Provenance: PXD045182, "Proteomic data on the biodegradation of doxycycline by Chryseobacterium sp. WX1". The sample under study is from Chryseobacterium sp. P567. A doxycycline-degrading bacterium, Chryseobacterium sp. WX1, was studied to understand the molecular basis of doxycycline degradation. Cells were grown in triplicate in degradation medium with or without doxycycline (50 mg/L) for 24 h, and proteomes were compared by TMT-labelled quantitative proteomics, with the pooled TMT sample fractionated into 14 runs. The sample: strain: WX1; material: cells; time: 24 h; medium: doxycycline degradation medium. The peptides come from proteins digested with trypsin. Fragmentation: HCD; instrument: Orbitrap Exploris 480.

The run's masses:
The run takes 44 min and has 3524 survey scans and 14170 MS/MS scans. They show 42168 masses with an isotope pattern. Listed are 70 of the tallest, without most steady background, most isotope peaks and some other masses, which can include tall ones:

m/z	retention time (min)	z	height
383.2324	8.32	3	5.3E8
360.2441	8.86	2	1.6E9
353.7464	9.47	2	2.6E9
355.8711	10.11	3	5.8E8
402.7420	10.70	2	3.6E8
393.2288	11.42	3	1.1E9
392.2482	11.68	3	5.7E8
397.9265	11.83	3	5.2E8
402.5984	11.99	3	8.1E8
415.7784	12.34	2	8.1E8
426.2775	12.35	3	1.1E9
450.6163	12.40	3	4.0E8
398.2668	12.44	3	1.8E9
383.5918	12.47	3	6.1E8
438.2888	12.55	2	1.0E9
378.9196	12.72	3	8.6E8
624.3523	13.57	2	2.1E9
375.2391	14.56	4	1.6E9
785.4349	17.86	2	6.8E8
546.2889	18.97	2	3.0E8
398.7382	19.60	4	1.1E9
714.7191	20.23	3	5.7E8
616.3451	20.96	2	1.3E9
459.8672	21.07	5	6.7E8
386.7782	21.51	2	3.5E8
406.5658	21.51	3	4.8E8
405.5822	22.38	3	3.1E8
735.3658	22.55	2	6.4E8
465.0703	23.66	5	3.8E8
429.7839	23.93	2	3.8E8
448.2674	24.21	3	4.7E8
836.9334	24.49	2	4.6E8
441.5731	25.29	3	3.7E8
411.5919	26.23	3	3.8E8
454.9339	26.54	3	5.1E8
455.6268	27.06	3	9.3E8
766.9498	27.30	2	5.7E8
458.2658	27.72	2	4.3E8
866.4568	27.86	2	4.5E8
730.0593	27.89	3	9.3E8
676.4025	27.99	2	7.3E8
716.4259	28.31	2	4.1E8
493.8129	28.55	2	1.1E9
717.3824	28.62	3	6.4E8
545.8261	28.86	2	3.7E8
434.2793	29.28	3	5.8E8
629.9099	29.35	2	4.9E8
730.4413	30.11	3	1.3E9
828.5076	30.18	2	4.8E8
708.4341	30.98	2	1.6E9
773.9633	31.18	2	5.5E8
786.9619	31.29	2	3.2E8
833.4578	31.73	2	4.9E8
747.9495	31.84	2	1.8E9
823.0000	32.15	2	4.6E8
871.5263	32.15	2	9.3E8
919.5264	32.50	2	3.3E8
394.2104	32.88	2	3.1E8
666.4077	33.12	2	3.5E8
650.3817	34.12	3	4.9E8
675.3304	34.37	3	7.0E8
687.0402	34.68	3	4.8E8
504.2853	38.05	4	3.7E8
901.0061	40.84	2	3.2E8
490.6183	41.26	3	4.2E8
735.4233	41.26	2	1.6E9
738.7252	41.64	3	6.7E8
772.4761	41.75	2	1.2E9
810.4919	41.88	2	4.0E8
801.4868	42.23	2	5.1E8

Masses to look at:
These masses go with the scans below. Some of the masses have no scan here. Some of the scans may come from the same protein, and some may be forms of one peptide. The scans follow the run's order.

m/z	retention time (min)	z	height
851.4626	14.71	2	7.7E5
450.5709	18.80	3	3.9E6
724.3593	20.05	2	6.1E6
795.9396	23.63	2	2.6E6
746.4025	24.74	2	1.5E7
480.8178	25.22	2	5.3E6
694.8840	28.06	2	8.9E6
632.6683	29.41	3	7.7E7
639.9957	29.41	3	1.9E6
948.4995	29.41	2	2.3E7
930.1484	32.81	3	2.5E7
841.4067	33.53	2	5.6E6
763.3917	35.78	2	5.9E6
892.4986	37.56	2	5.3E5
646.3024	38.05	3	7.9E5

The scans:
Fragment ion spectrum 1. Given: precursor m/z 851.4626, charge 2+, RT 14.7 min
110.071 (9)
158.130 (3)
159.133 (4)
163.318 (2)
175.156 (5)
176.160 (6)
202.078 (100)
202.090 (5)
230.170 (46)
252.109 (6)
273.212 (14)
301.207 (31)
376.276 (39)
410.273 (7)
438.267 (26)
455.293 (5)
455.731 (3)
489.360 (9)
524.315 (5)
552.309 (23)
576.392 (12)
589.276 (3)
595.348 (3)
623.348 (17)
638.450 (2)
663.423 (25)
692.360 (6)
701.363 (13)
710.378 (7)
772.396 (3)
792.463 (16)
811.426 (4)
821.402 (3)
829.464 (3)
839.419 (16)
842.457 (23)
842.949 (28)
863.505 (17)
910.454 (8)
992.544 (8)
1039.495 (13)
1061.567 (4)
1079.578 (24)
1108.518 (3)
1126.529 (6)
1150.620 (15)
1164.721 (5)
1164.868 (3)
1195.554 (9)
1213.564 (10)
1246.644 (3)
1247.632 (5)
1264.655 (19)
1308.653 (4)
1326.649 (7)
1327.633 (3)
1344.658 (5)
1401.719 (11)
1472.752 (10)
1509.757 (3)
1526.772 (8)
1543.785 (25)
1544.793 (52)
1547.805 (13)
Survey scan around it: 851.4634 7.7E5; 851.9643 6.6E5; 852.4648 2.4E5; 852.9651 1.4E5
Top candidate: [TMT6plex]-AHNASEAESSIK[TMT6plex]
Conf.: near certain
Also possible: none close
Protein: Heme chaperone HemW (hemW, A0AAD0YYK1, Chryseobacterium indologenes)
Peak labels: 110.07: immonium H; 230.17: intact tag; 252.11: HN internal; 273.21: a1; 301.21: b1; 376.28: y1; 410.27: a2; 438.27: b2; 455.73: b7 2+; 489.36: y2; 524.32: a3; 552.31: b3; 576.39: y3; 595.35: a4; 623.35: b4; 663.42: y4; 701.36: y11 2+; 710.38: b5; 792.46: y5; 811.43: a6; 821.40: b6-H2O; 839.42: b6; 842.46: precursor-H2O 2+; 842.95: precursor-NH3 2+; 863.51: y6; 910.45: b7; 992.54: y7; 1039.50: b8; 1061.57: y8-H2O; 1079.58: y8; 1108.52: b9-H2O; 1126.53: b9; 1150.62: y9; 1195.55: b10-H2O; 1213.56: b10; 1246.64: y10-H2O; 1247.63: y10-NH3; 1264.66: y10; 1326.65: b11; 1401.72: y11

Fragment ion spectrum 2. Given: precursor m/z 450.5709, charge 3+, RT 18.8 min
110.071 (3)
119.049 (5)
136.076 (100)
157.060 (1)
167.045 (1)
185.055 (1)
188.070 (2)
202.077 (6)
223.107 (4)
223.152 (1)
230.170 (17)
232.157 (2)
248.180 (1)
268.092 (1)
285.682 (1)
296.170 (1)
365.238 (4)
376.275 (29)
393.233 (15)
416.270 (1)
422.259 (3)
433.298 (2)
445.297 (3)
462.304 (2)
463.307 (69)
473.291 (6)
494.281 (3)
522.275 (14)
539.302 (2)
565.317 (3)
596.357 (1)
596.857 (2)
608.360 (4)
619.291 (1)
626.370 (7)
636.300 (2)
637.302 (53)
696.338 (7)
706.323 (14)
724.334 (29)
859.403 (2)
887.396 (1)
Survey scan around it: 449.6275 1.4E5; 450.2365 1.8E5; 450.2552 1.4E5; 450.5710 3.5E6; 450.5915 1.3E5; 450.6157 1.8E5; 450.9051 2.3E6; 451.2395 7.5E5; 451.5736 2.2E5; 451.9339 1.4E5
Top candidate: [TMT6plex]-YEDSYSK[TMT6plex]
Conf.: very likely
Also possible: none close
Protein: Hydroxymethylglutaryl-CoA lyase (EG352_15390, A0A1Z3W6E8, Chryseobacterium indologenes)
Peak labels: 136.08: immonium Y; 223.15: y2-H2O 2+; 230.17: intact tag; 232.16: y2 2+; 365.24: a1; 376.28: y1; 393.23: b1; 445.30: y2-H2O; 463.31: y2; 494.28: a2; 522.28: b2; 608.36: y3-H2O; 619.29: b3-H2O; 626.37: y3; 637.30: b3; 696.34: a4; 706.32: b4-H2O; 724.33: b4; 859.40: a5; 887.40: b5

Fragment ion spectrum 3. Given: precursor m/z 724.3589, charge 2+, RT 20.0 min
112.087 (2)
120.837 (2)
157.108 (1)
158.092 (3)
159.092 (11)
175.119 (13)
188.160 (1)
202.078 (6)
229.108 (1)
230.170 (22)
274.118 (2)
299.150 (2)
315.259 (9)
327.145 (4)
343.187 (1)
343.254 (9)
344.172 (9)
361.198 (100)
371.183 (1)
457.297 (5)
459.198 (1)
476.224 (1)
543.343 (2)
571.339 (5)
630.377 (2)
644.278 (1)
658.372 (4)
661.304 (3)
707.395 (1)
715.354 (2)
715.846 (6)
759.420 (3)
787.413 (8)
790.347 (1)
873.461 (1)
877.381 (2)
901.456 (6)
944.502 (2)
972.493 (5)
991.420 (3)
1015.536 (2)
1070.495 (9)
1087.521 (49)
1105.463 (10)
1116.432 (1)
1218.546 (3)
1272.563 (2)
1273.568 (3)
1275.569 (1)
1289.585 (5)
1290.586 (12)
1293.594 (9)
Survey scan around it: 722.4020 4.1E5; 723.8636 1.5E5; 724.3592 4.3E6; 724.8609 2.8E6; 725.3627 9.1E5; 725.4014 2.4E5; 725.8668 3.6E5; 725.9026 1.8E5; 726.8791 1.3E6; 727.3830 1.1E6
Top candidate: [TMT6plex]-INNSENADWR
Conf.: near certain
Also possible: none close
Protein: MvdC family ATP-grasp ribosomal peptide maturase (EU348_03710, A0A411DIZ2, Chryseobacterium indologenes)
Peak labels: 112.09: immonium R-NH3; 157.11: y1-H2O; 158.09: y1-NH3; 159.09: immonium W; 175.12: y1; 230.17: intact tag; 315.26: a1; 343.19: y2-H2O; 343.25: b1; 344.17: y2-NH3; 361.20: y2; 457.30: b2; 459.20: y3-NH3; 476.22: y3; 543.34: a3; 571.34: b3; 630.38: a4; 644.28: y5-NH3; 658.37: b4; 661.30: y5; 715.35: precursor-H2O 2+; 715.85: precursor-NH3 2+; 759.42: a5; 787.41: b5; 790.35: y6; 873.46: a6; 877.38: y7; 901.46: b6; 944.50: a7; 972.49: b7; 991.42: y8; 1070.50: b8-NH3; 1087.52: b8; 1105.46: y9

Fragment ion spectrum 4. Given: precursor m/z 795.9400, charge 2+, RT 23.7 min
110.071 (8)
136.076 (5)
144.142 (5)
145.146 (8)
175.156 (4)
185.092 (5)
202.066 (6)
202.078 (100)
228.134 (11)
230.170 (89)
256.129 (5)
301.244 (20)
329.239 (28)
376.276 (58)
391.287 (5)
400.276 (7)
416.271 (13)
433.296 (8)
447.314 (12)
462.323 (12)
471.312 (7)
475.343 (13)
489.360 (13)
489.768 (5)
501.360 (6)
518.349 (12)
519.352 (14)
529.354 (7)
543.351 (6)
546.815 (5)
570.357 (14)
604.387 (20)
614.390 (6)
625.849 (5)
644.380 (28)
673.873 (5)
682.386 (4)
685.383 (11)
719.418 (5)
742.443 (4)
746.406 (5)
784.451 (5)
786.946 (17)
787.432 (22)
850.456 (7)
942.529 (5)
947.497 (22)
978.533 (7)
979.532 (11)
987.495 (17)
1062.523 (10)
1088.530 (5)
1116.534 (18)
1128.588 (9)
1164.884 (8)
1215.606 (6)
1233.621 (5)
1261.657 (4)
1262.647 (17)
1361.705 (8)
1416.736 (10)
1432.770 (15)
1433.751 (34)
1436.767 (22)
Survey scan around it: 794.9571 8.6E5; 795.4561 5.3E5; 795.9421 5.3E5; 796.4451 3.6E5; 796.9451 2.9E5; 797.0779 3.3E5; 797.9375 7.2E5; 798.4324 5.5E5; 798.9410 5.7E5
Top candidate: [TMT6plex]-VSIDNNDEVK[TMT6plex]
Conf.: near certain
Also possible: none close
Protein: TonB-dependent receptor (EU348_06805, A0A411DKL4, Chryseobacterium indologenes)
Peak labels: 230.17: intact tag; 301.24: a1; 329.24: b1; 376.28: y1; 416.27: b2; 475.34: y2; 501.36: a3; 529.35: b3; 604.39: y3; 644.38: b4; 719.42: y4; 786.95: precursor-H2O 2+; 787.43: precursor-NH3 2+; 947.50: y6; 987.50: b7; 1062.52: y7; 1116.53: b8; 1215.61: b9; 1262.65: y9

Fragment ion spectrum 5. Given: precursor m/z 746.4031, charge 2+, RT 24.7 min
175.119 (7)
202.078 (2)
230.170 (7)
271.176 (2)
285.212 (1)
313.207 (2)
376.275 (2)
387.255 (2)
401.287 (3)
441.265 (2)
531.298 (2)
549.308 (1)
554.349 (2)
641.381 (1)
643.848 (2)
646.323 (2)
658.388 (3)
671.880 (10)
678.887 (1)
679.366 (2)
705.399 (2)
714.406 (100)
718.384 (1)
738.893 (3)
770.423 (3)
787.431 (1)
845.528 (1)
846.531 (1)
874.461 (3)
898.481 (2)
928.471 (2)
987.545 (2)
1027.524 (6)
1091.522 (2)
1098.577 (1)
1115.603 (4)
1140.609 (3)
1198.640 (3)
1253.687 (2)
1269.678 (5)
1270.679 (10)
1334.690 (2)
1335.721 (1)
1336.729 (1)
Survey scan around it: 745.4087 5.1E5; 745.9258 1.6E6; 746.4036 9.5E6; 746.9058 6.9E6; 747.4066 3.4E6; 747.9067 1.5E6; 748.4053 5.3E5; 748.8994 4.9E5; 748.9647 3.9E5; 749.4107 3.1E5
Top candidate: [TMT6plex]-M[Oxidation]QLSEQEIIR
Conf.: very likely
Also possible: none close
Protein: Lysine--tRNA ligase (lysS, A0A411DLS2, Chryseobacterium indologenes)
Peak labels: 175.12: y1; 230.17: intact tag; 271.18: y2-NH3; 401.29: y3; 441.27: b2-CH4SO; 554.35: b3-CH4SO; 641.38: b4-CH4SO; 658.39: y5; 714.41: precursor-CH4SO 2+; 770.42: b5-CH4SO; 787.43: y6; 874.46: y7; 898.48: b6-CH4SO; 987.55: y8; 1027.52: b7-CH4SO; 1091.52: b7; 1098.58: y9-NH3; 1115.60: y9; 1140.61: b8-CH4SO; 1253.69: b9-CH4SO

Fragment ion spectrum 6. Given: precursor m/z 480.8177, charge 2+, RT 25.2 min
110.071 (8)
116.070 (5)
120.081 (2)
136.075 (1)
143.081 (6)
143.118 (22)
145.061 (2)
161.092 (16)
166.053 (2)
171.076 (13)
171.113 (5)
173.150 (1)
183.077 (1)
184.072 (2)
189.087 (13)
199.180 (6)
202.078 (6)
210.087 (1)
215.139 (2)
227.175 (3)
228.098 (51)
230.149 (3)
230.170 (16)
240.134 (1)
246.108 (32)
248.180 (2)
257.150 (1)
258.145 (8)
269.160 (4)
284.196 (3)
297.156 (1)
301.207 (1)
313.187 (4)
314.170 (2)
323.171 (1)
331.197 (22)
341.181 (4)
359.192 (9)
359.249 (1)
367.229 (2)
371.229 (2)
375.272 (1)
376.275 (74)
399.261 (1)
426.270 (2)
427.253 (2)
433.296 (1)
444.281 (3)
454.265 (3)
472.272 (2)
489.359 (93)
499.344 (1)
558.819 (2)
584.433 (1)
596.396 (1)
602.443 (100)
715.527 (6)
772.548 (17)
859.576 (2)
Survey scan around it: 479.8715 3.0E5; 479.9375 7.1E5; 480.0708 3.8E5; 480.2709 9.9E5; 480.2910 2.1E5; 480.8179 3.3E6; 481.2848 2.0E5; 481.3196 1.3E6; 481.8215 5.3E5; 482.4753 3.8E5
Top candidate: TSGILLK[TMT6plex]
Conf.: near certain
Also possible: none close
Protein: Ribosomal RNA small subunit methyltransferase I (rsmI, A0A1Z3W690, Chryseobacterium indologenes)
Peak labels: 143.12: GI-CO internal; 145.06: SG internal; 161.09: a2; 171.08: b2-H2O; 171.11: GI internal; 189.09: b2; 199.18: IL-CO internal; 227.18: IL internal; 228.10: b3-H2O; 230.17: intact tag; 240.13: SGI-H2O internal; 246.11: b3; 258.15: SGI internal; 284.20: GIL internal; 331.20: a4; 341.18: b4-H2O; 359.19: b4; 359.25: y1-NH3; 371.23: SGIL internal; 376.28: y1; 444.28: a5; 454.27: b5-H2O; 472.27: b5; 489.36: y2; 584.43: y3-H2O; 602.44: y3; 715.53: y4; 772.55: y5; 859.58: y6

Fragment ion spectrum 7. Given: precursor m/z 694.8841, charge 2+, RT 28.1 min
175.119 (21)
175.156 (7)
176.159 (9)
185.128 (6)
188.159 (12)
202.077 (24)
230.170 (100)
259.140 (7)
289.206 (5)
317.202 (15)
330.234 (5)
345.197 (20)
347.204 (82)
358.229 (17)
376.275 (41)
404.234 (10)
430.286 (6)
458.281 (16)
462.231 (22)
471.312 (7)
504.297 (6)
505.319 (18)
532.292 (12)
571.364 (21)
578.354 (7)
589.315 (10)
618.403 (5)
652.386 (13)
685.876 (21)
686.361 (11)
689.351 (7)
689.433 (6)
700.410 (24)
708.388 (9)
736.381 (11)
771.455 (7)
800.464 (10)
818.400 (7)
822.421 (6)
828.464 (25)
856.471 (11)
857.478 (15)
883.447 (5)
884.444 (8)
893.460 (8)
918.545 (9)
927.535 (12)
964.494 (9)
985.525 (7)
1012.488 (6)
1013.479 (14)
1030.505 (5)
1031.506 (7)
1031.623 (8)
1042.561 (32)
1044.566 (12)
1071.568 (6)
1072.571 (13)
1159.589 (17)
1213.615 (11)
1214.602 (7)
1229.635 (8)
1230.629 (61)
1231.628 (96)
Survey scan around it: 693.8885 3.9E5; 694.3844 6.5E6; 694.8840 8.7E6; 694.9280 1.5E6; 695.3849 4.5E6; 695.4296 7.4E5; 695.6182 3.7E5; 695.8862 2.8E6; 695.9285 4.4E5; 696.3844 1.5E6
Top candidate: [TMT6plex]-DLLEQVN[Deamidated]ATR
Conf.: near certain
Also possible: none close
Protein: Carbonic anhydrase (EU348_17430, A0A411DRA7, Chryseobacterium indologenes)
Peak labels: 175.12: y1; 230.17: intact tag; 259.14: y2-NH3; 317.20: a1; 345.20: b1; 347.20: y3; 430.29: a2; 458.28: b2; 462.23: y4; 571.36: b3; 685.88: precursor-H2O 2+; 689.35: y6; 700.41: b4; 818.40: y7; 828.46: b5; 927.54: b6; 1042.56: b7; 1044.57: y9

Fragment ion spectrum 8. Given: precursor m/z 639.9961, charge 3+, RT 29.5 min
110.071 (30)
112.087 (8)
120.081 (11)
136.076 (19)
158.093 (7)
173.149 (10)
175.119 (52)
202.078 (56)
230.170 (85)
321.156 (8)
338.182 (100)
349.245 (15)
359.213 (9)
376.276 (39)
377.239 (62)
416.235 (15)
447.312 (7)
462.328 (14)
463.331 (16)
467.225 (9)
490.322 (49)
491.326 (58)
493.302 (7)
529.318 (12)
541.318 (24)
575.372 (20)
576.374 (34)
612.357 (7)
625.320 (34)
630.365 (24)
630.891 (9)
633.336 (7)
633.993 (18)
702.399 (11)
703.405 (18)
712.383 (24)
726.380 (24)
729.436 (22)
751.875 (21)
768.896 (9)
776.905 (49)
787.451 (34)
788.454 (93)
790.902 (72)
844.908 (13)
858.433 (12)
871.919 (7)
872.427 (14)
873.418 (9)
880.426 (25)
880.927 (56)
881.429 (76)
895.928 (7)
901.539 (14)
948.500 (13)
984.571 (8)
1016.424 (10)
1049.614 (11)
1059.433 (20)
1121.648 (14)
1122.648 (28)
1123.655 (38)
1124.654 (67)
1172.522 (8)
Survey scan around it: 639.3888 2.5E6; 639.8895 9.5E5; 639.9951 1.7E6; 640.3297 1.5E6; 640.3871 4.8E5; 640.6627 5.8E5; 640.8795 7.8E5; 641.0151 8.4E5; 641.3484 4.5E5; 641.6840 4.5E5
Top candidate: [TMT6plex]-GEITVIGATTQEEYR with a sodium ion in place of a proton (+21.982 Da); the site is not settled
Conf.: very likely
Also possible: none close
Protein: ATP-dependent Clp protease ATP-binding subunit (EU348_11715, A0A411DN71, Chryseobacterium indologenes)
Peak labels: 112.09: immonium R-NH3; 136.08: immonium Y; 158.09: y1-NH3; 175.12: y1; 230.17: intact tag; 321.16: y2-NH3; 338.18: y2; 416.24: b2; 467.23: y3; 529.32: b3; 612.36: b4-H2O; 630.37: b4; 633.99: precursor-H2O 3+; 729.44: b5; 751.88: y13 2+; 1059.43: y9-NH3; 1172.52: y10-NH3

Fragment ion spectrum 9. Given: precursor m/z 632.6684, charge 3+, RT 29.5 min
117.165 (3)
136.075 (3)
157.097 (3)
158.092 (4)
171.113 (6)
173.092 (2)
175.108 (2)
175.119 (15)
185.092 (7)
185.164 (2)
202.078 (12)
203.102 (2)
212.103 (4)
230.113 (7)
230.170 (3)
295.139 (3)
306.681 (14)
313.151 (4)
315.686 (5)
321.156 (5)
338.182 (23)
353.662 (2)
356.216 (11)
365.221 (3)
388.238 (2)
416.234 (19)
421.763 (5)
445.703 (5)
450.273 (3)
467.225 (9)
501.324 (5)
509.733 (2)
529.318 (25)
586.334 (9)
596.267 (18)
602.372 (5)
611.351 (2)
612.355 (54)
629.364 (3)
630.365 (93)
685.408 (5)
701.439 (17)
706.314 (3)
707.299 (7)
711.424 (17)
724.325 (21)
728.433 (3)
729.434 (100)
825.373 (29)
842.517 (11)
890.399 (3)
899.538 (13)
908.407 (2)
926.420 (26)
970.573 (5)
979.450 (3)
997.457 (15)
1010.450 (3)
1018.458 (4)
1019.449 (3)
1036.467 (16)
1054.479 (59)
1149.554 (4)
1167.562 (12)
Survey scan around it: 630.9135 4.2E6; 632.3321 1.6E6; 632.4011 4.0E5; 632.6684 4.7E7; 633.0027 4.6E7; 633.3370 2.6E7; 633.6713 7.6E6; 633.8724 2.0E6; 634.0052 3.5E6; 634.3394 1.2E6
Compared with scan 8, this peptide measures about 21.98 Da lighter. The peaks in common include that scan's b2, b3, b4, b5, y1, y2 and y3.
Top candidate: [TMT6plex]-GEITVIGATTQEEYR
Conf.: near certain
Also possible: none close
Protein: ATP-dependent Clp protease ATP-binding subunit (EU348_11715, A0A411DN71, Chryseobacterium indologenes)
Peak labels: 136.08: immonium Y; 158.09: y1-NH3; 171.11: IG internal; 173.09: AT internal; 175.11: TT-CO internal; 175.12: y1; 185.09: TT-H2O internal; 203.10: TT internal; 212.10: TQ-H2O internal; 230.11: TQ internal; 230.17: intact tag; 321.16: y2-NH3; 338.18: y2; 353.66: y5-H2O 2+; 388.24: a2; 416.23: b2; 467.23: y3; 501.32: a3; 529.32: b3; 596.27: y4; 602.37: a4; 612.36: b4-H2O; 630.37: b4; 701.44: a5; 706.31: y5-H2O; 707.30: y5-NH3; 711.42: b5-H2O; 724.33: y5; 729.43: b5; 825.37: y6; 842.52: b6; 899.54: b7; 908.41: y7-H2O; 926.42: y7; 970.57: b8; 979.45: y8-H2O; 997.46: y8; 1036.47: y9-H2O; 1054.48: y9; 1149.55: y10-H2O; 1167.56: y10

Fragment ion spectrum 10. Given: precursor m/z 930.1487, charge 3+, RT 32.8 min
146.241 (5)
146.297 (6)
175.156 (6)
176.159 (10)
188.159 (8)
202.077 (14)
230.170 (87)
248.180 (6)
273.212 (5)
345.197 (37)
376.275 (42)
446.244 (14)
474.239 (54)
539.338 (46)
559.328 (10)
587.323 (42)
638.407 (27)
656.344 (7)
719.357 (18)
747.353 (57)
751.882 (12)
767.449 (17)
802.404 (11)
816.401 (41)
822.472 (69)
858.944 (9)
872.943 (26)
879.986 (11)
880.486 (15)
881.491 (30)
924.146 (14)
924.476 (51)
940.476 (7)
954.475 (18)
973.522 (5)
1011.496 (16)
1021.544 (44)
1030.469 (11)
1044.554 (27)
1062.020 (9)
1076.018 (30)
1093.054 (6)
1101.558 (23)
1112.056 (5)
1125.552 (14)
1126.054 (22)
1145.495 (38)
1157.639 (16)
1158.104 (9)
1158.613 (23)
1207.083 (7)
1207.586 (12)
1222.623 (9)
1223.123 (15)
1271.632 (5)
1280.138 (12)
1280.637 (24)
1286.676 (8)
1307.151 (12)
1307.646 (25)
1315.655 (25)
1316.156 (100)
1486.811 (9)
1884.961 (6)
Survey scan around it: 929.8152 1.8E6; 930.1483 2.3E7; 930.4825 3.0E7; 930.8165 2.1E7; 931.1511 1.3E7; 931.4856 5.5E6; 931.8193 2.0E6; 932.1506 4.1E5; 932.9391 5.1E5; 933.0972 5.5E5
Top candidate: [TMT6plex]-DEIC[Carbamidomethyl]PGEDK[TMT6plex]ELYNEVYK[TMT6plex]
Conf.: near certain
Also possible: none close
Protein: Lysine--tRNA ligase (lysS, A0A411DLS2, Chryseobacterium indologenes)
Peak labels: 230.17: intact tag; 345.20: b1; 376.28: y1; 446.24: a2; 474.24: b2; 539.34: y2; 559.33: a3; 587.32: b3; 638.41: y3; 719.36: a4; 747.35: b4; 751.88: b9 2+; 767.45: y4; 816.40: b10 2+; 822.47: y9 2+; 872.94: b11 2+; 879.99: y10 2+; 880.49: y10 2+ isotope; 881.49: y5; 924.15: precursor-H2O 3+; 924.48: precursor-NH3 3+; 954.48: b12 2+; 1011.50: b13 2+; 1021.54: y13 2+; 1030.47: b7; 1044.55: y6; 1076.02: b14 2+; 1093.05: y14-NH3 2+; 1101.56: y14 2+; 1125.55: b15 2+; 1126.05: b15 2+ isotope; 1145.50: b8; 1157.64: y7; 1158.10: y15 2+; 1158.61: y15 2+ isotope; 1207.08: b16 2+; 1207.59: b16 2+ isotope; 1222.62: y16 2+; 1223.12: y16 2+ isotope; 1286.68: y8

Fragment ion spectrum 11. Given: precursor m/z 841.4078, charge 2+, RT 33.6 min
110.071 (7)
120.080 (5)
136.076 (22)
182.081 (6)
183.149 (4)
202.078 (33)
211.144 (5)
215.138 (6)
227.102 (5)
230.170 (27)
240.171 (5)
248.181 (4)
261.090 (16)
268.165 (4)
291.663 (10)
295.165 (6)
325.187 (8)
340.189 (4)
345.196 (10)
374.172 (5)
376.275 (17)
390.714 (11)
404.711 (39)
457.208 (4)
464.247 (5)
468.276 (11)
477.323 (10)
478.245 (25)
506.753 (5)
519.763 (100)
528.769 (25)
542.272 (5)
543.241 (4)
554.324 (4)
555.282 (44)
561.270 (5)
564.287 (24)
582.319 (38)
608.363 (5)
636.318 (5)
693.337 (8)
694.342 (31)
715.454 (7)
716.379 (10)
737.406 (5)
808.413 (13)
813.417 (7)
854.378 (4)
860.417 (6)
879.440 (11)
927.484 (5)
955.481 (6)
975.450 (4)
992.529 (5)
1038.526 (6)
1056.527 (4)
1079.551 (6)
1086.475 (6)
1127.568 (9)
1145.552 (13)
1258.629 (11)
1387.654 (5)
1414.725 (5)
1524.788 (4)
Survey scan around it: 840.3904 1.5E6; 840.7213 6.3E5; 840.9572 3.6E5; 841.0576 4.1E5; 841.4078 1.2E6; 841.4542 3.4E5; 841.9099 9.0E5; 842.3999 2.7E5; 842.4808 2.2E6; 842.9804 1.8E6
Top candidate: [TMT6plex]-THNPEFTAMEIY
Conf.: near certain
Also possible: none close
Protein: Lysine--tRNA ligase (lysS, A0A411DLS2, Chryseobacterium indologenes)
Peak labels: 110.07: immonium H; 120.08: immonium F; 136.08: immonium Y; 182.08: y1; 227.10: PE internal; 230.17: intact tag; 261.09: ME internal; 295.17: y2; 374.17: PEF internal; 468.28: b2; 478.25: b6 2+; 519.76: b7-H2O 2+; 528.77: b7 2+; 554.32: a3; 555.28: b8-H2O 2+; 564.29: b8 2+; 582.32: b3; 808.41: b5; 927.48: a6; 955.48: b6; 1038.53: b7-H2O; 1056.53: b7; 1127.57: b8; 1387.65: b10

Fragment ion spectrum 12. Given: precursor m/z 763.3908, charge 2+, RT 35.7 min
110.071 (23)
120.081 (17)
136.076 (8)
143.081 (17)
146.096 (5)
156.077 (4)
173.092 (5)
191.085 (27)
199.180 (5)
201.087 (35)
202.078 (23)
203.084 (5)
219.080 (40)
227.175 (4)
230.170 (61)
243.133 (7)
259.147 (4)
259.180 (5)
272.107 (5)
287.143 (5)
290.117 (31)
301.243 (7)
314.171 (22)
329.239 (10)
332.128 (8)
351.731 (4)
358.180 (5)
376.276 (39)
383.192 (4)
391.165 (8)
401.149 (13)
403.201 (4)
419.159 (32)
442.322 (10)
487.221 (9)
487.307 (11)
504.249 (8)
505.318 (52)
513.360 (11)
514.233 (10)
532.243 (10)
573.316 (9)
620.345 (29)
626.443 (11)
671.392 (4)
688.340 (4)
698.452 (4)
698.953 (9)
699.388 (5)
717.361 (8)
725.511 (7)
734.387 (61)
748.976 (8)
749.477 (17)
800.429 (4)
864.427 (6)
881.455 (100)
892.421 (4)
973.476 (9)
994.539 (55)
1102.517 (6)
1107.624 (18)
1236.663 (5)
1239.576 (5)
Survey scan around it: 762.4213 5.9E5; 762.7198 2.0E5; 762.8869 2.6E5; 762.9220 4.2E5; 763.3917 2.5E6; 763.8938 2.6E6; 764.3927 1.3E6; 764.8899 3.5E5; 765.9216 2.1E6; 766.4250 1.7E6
Top candidate: SMAELLFNDEK[TMT6plex]
Conf.: near certain
Also possible: none close
Protein: ATP-dependent Clp protease ATP-binding subunit (EU348_11715, A0A411DN71, Chryseobacterium indologenes)
Peak labels: 120.08: immonium F; 173.09: AE-CO internal; 191.09: a2; 199.18: LL-CO internal; 201.09: AE internal; 203.08: MA internal; 219.08: b2; 227.18: LL internal; 230.17: intact tag; 243.13: EL internal; 272.11: b3-H2O; 290.12: b3; 314.17: AEL internal; 332.13: MAE internal; 376.28: y1; 391.17: a4; 401.15: b4-H2O; 419.16: b4; 487.31: y2-H2O; 504.25: a5; 505.32: y2; 514.23: b5-H2O; 532.24: b5; 620.35: y3; 717.36: y4-NH3; 734.39: y4; 864.43: y5-NH3; 881.46: y5; 994.54: y6; 1107.62: y7; 1236.66: y8

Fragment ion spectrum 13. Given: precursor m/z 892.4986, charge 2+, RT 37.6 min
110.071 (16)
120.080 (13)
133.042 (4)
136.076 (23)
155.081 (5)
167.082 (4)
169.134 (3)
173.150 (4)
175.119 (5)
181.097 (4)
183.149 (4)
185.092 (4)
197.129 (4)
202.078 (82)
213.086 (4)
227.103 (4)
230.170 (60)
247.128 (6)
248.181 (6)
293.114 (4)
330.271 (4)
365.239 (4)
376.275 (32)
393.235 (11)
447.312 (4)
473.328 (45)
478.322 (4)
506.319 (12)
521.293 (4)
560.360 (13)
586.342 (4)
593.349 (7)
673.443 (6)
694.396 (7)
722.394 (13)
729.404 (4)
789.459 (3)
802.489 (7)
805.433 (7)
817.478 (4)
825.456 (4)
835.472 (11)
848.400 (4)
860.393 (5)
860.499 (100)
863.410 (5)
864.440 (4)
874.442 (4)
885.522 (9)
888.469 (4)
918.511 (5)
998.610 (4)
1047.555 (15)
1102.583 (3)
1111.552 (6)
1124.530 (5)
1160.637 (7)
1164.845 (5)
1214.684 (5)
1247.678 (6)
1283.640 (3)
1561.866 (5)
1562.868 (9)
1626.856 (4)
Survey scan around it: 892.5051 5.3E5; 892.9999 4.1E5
Top candidate: [TMT6plex]-YLSELM[Oxidation]EISPK[TMT6plex]
Conf.: near certain
Also possible: none close
Protein: UPF0246 protein EU348_10470 (yaaA, A0A411DML3, Chryseobacterium indologenes)
Peak labels: 136.08: immonium Y; 230.17: intact tag; 365.24: a1; 376.28: y1; 393.24: b1; 473.33: y2; 478.32: a2; 506.32: b2; 560.36: y3; 593.35: b3; 673.44: y4; 694.40: a4; 722.39: b4; 802.49: y5; 835.47: b5; 860.50: precursor-CH4SO 2+; 885.52: y6-CH4SO; 918.51: b6-CH4SO; 998.61: y7-CH4SO; 1047.56: b7-CH4SO; 1111.55: b7; 1160.64: b8-CH4SO; 1214.68: y9-CH4SO; 1247.68: b9-CH4SO

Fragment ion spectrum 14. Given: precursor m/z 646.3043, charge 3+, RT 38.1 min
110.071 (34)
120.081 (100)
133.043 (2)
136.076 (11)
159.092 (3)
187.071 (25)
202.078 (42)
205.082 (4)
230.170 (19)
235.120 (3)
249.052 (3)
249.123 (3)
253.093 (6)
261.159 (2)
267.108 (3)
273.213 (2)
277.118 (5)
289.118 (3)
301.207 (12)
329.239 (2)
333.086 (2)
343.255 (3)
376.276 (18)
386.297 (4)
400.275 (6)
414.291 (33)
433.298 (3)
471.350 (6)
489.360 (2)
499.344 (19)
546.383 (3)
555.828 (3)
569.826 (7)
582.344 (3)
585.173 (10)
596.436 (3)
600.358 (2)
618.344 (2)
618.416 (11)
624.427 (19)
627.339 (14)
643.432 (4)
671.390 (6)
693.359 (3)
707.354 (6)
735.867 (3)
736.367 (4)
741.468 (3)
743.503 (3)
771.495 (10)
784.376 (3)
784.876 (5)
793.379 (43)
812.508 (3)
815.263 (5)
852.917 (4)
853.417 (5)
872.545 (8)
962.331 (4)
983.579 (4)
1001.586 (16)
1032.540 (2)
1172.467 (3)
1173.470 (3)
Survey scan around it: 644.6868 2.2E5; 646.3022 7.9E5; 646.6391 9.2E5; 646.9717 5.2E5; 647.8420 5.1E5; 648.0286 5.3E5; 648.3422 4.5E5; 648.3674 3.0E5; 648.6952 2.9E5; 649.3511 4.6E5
Top candidate: [TMT6plex]-ALPLFTEHDC[Carbamidomethyl]GDFEG
Conf.: near certain
Also possible: none close
Protein: Copper resistance protein NlpE (EU348_11000, A0A411DMS9, Chryseobacterium indologenes)
Peak labels: 110.07: immonium H; 120.08: immonium F; 133.04: immonium C(cam); 187.07: y2-H2O; 205.08: y2; 230.17: intact tag; 249.12: FT internal; 253.09: HD internal; 261.16: LF internal; 267.11: EH internal; 273.21: a1; 277.12: FE internal; 301.21: b1; 333.09: DC[Carbamidomethyl]G internal; 386.30: a2; 414.29: b2; 569.83: b8 2+; 596.44: a4; 624.43: b4; 627.34: b9 2+; 707.35: b10 2+; 735.87: b11 2+; 736.37: b11 2+ isotope; 743.50: a5; 771.50: b5; 784.38: b12-H2O 2+; 784.88: b12-H2O 2+ isotope; 793.38: b12 2+; 872.55: b6; 983.58: b7-H2O; 1001.59: b7

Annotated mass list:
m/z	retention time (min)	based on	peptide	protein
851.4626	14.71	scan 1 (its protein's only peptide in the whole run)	[TMT6plex]-AHNASEAESSIK[TMT6plex]	hemW (rests on one peptide)
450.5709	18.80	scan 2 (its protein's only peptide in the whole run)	[TMT6plex]-YEDSYSK[TMT6plex]	Hydroxymethylglutaryl-CoA lyase (A0A1Z3W6E8) (rests on one peptide)
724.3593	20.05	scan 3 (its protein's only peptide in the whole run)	[TMT6plex]-INNSENADWR	MvdC family ATP-grasp ribosomal peptide maturase (A0A411DIZ2) (rests on one peptide)
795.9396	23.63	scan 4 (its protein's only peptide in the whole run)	[TMT6plex]-VSIDNNDEVK[TMT6plex]	TonB-dependent receptor (A0A411DKL4) (rests on one peptide)
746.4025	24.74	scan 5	[TMT6plex]-M[Oxidation]QLSEQEIIR	lysS
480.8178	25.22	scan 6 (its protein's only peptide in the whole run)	TSGILLK[TMT6plex]	rsmI (rests on one peptide)
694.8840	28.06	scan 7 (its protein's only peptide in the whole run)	[TMT6plex]-DLLEQVN[Deamidated]ATR	Carbonic anhydrase (A0A411DRA7) (rests on one peptide)
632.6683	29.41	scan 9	[TMT6plex]-GEITVIGATTQEEYR	ATP-dependent Clp protease ATP-binding subunit (A0A411DN71)
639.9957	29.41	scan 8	[TMT6plex]-GEITVIGATTQEEYR with a sodium ion in place of a proton (+21.982 Da); the site is not settled	ATP-dependent Clp protease ATP-binding subunit (A0A411DN71)
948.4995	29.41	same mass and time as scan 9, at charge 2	[TMT6plex]-GEITVIGATTQEEYR	ATP-dependent Clp protease ATP-binding subunit (A0A411DN71)
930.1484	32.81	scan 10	[TMT6plex]-DEIC[Carbamidomethyl]PGEDK[TMT6plex]ELYNEVYK[TMT6plex]	lysS
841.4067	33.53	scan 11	[TMT6plex]-THNPEFTAMEIY	lysS
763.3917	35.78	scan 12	SMAELLFNDEK[TMT6plex]	ATP-dependent Clp protease ATP-binding subunit (A0A411DN71)
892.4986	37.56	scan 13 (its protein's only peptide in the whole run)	[TMT6plex]-YLSELM[Oxidation]EISPK[TMT6plex]	yaaA (rests on one peptide)
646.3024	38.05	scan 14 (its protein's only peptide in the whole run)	[TMT6plex]-ALPLFTEHDC[Carbamidomethyl]GDFEG	Copper resistance protein NlpE (A0A411DMS9) (rests on one peptide)

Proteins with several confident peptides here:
- Scans 5, 10 and 11: 3 peptides of Lysine--tRNA ligase (lysS, A0A411DLS2, Chryseobacterium indologenes). These scans cover residues 1-10, 83-99 and 264-275 of its 565 residues.
- Scans 8, 9 and 12: 2 peptides of ATP-dependent Clp protease ATP-binding subunit (EU348_11715, A0A411DN71, Chryseobacterium indologenes). These scans cover residues 315-329 and 588-598 of its 832 residues.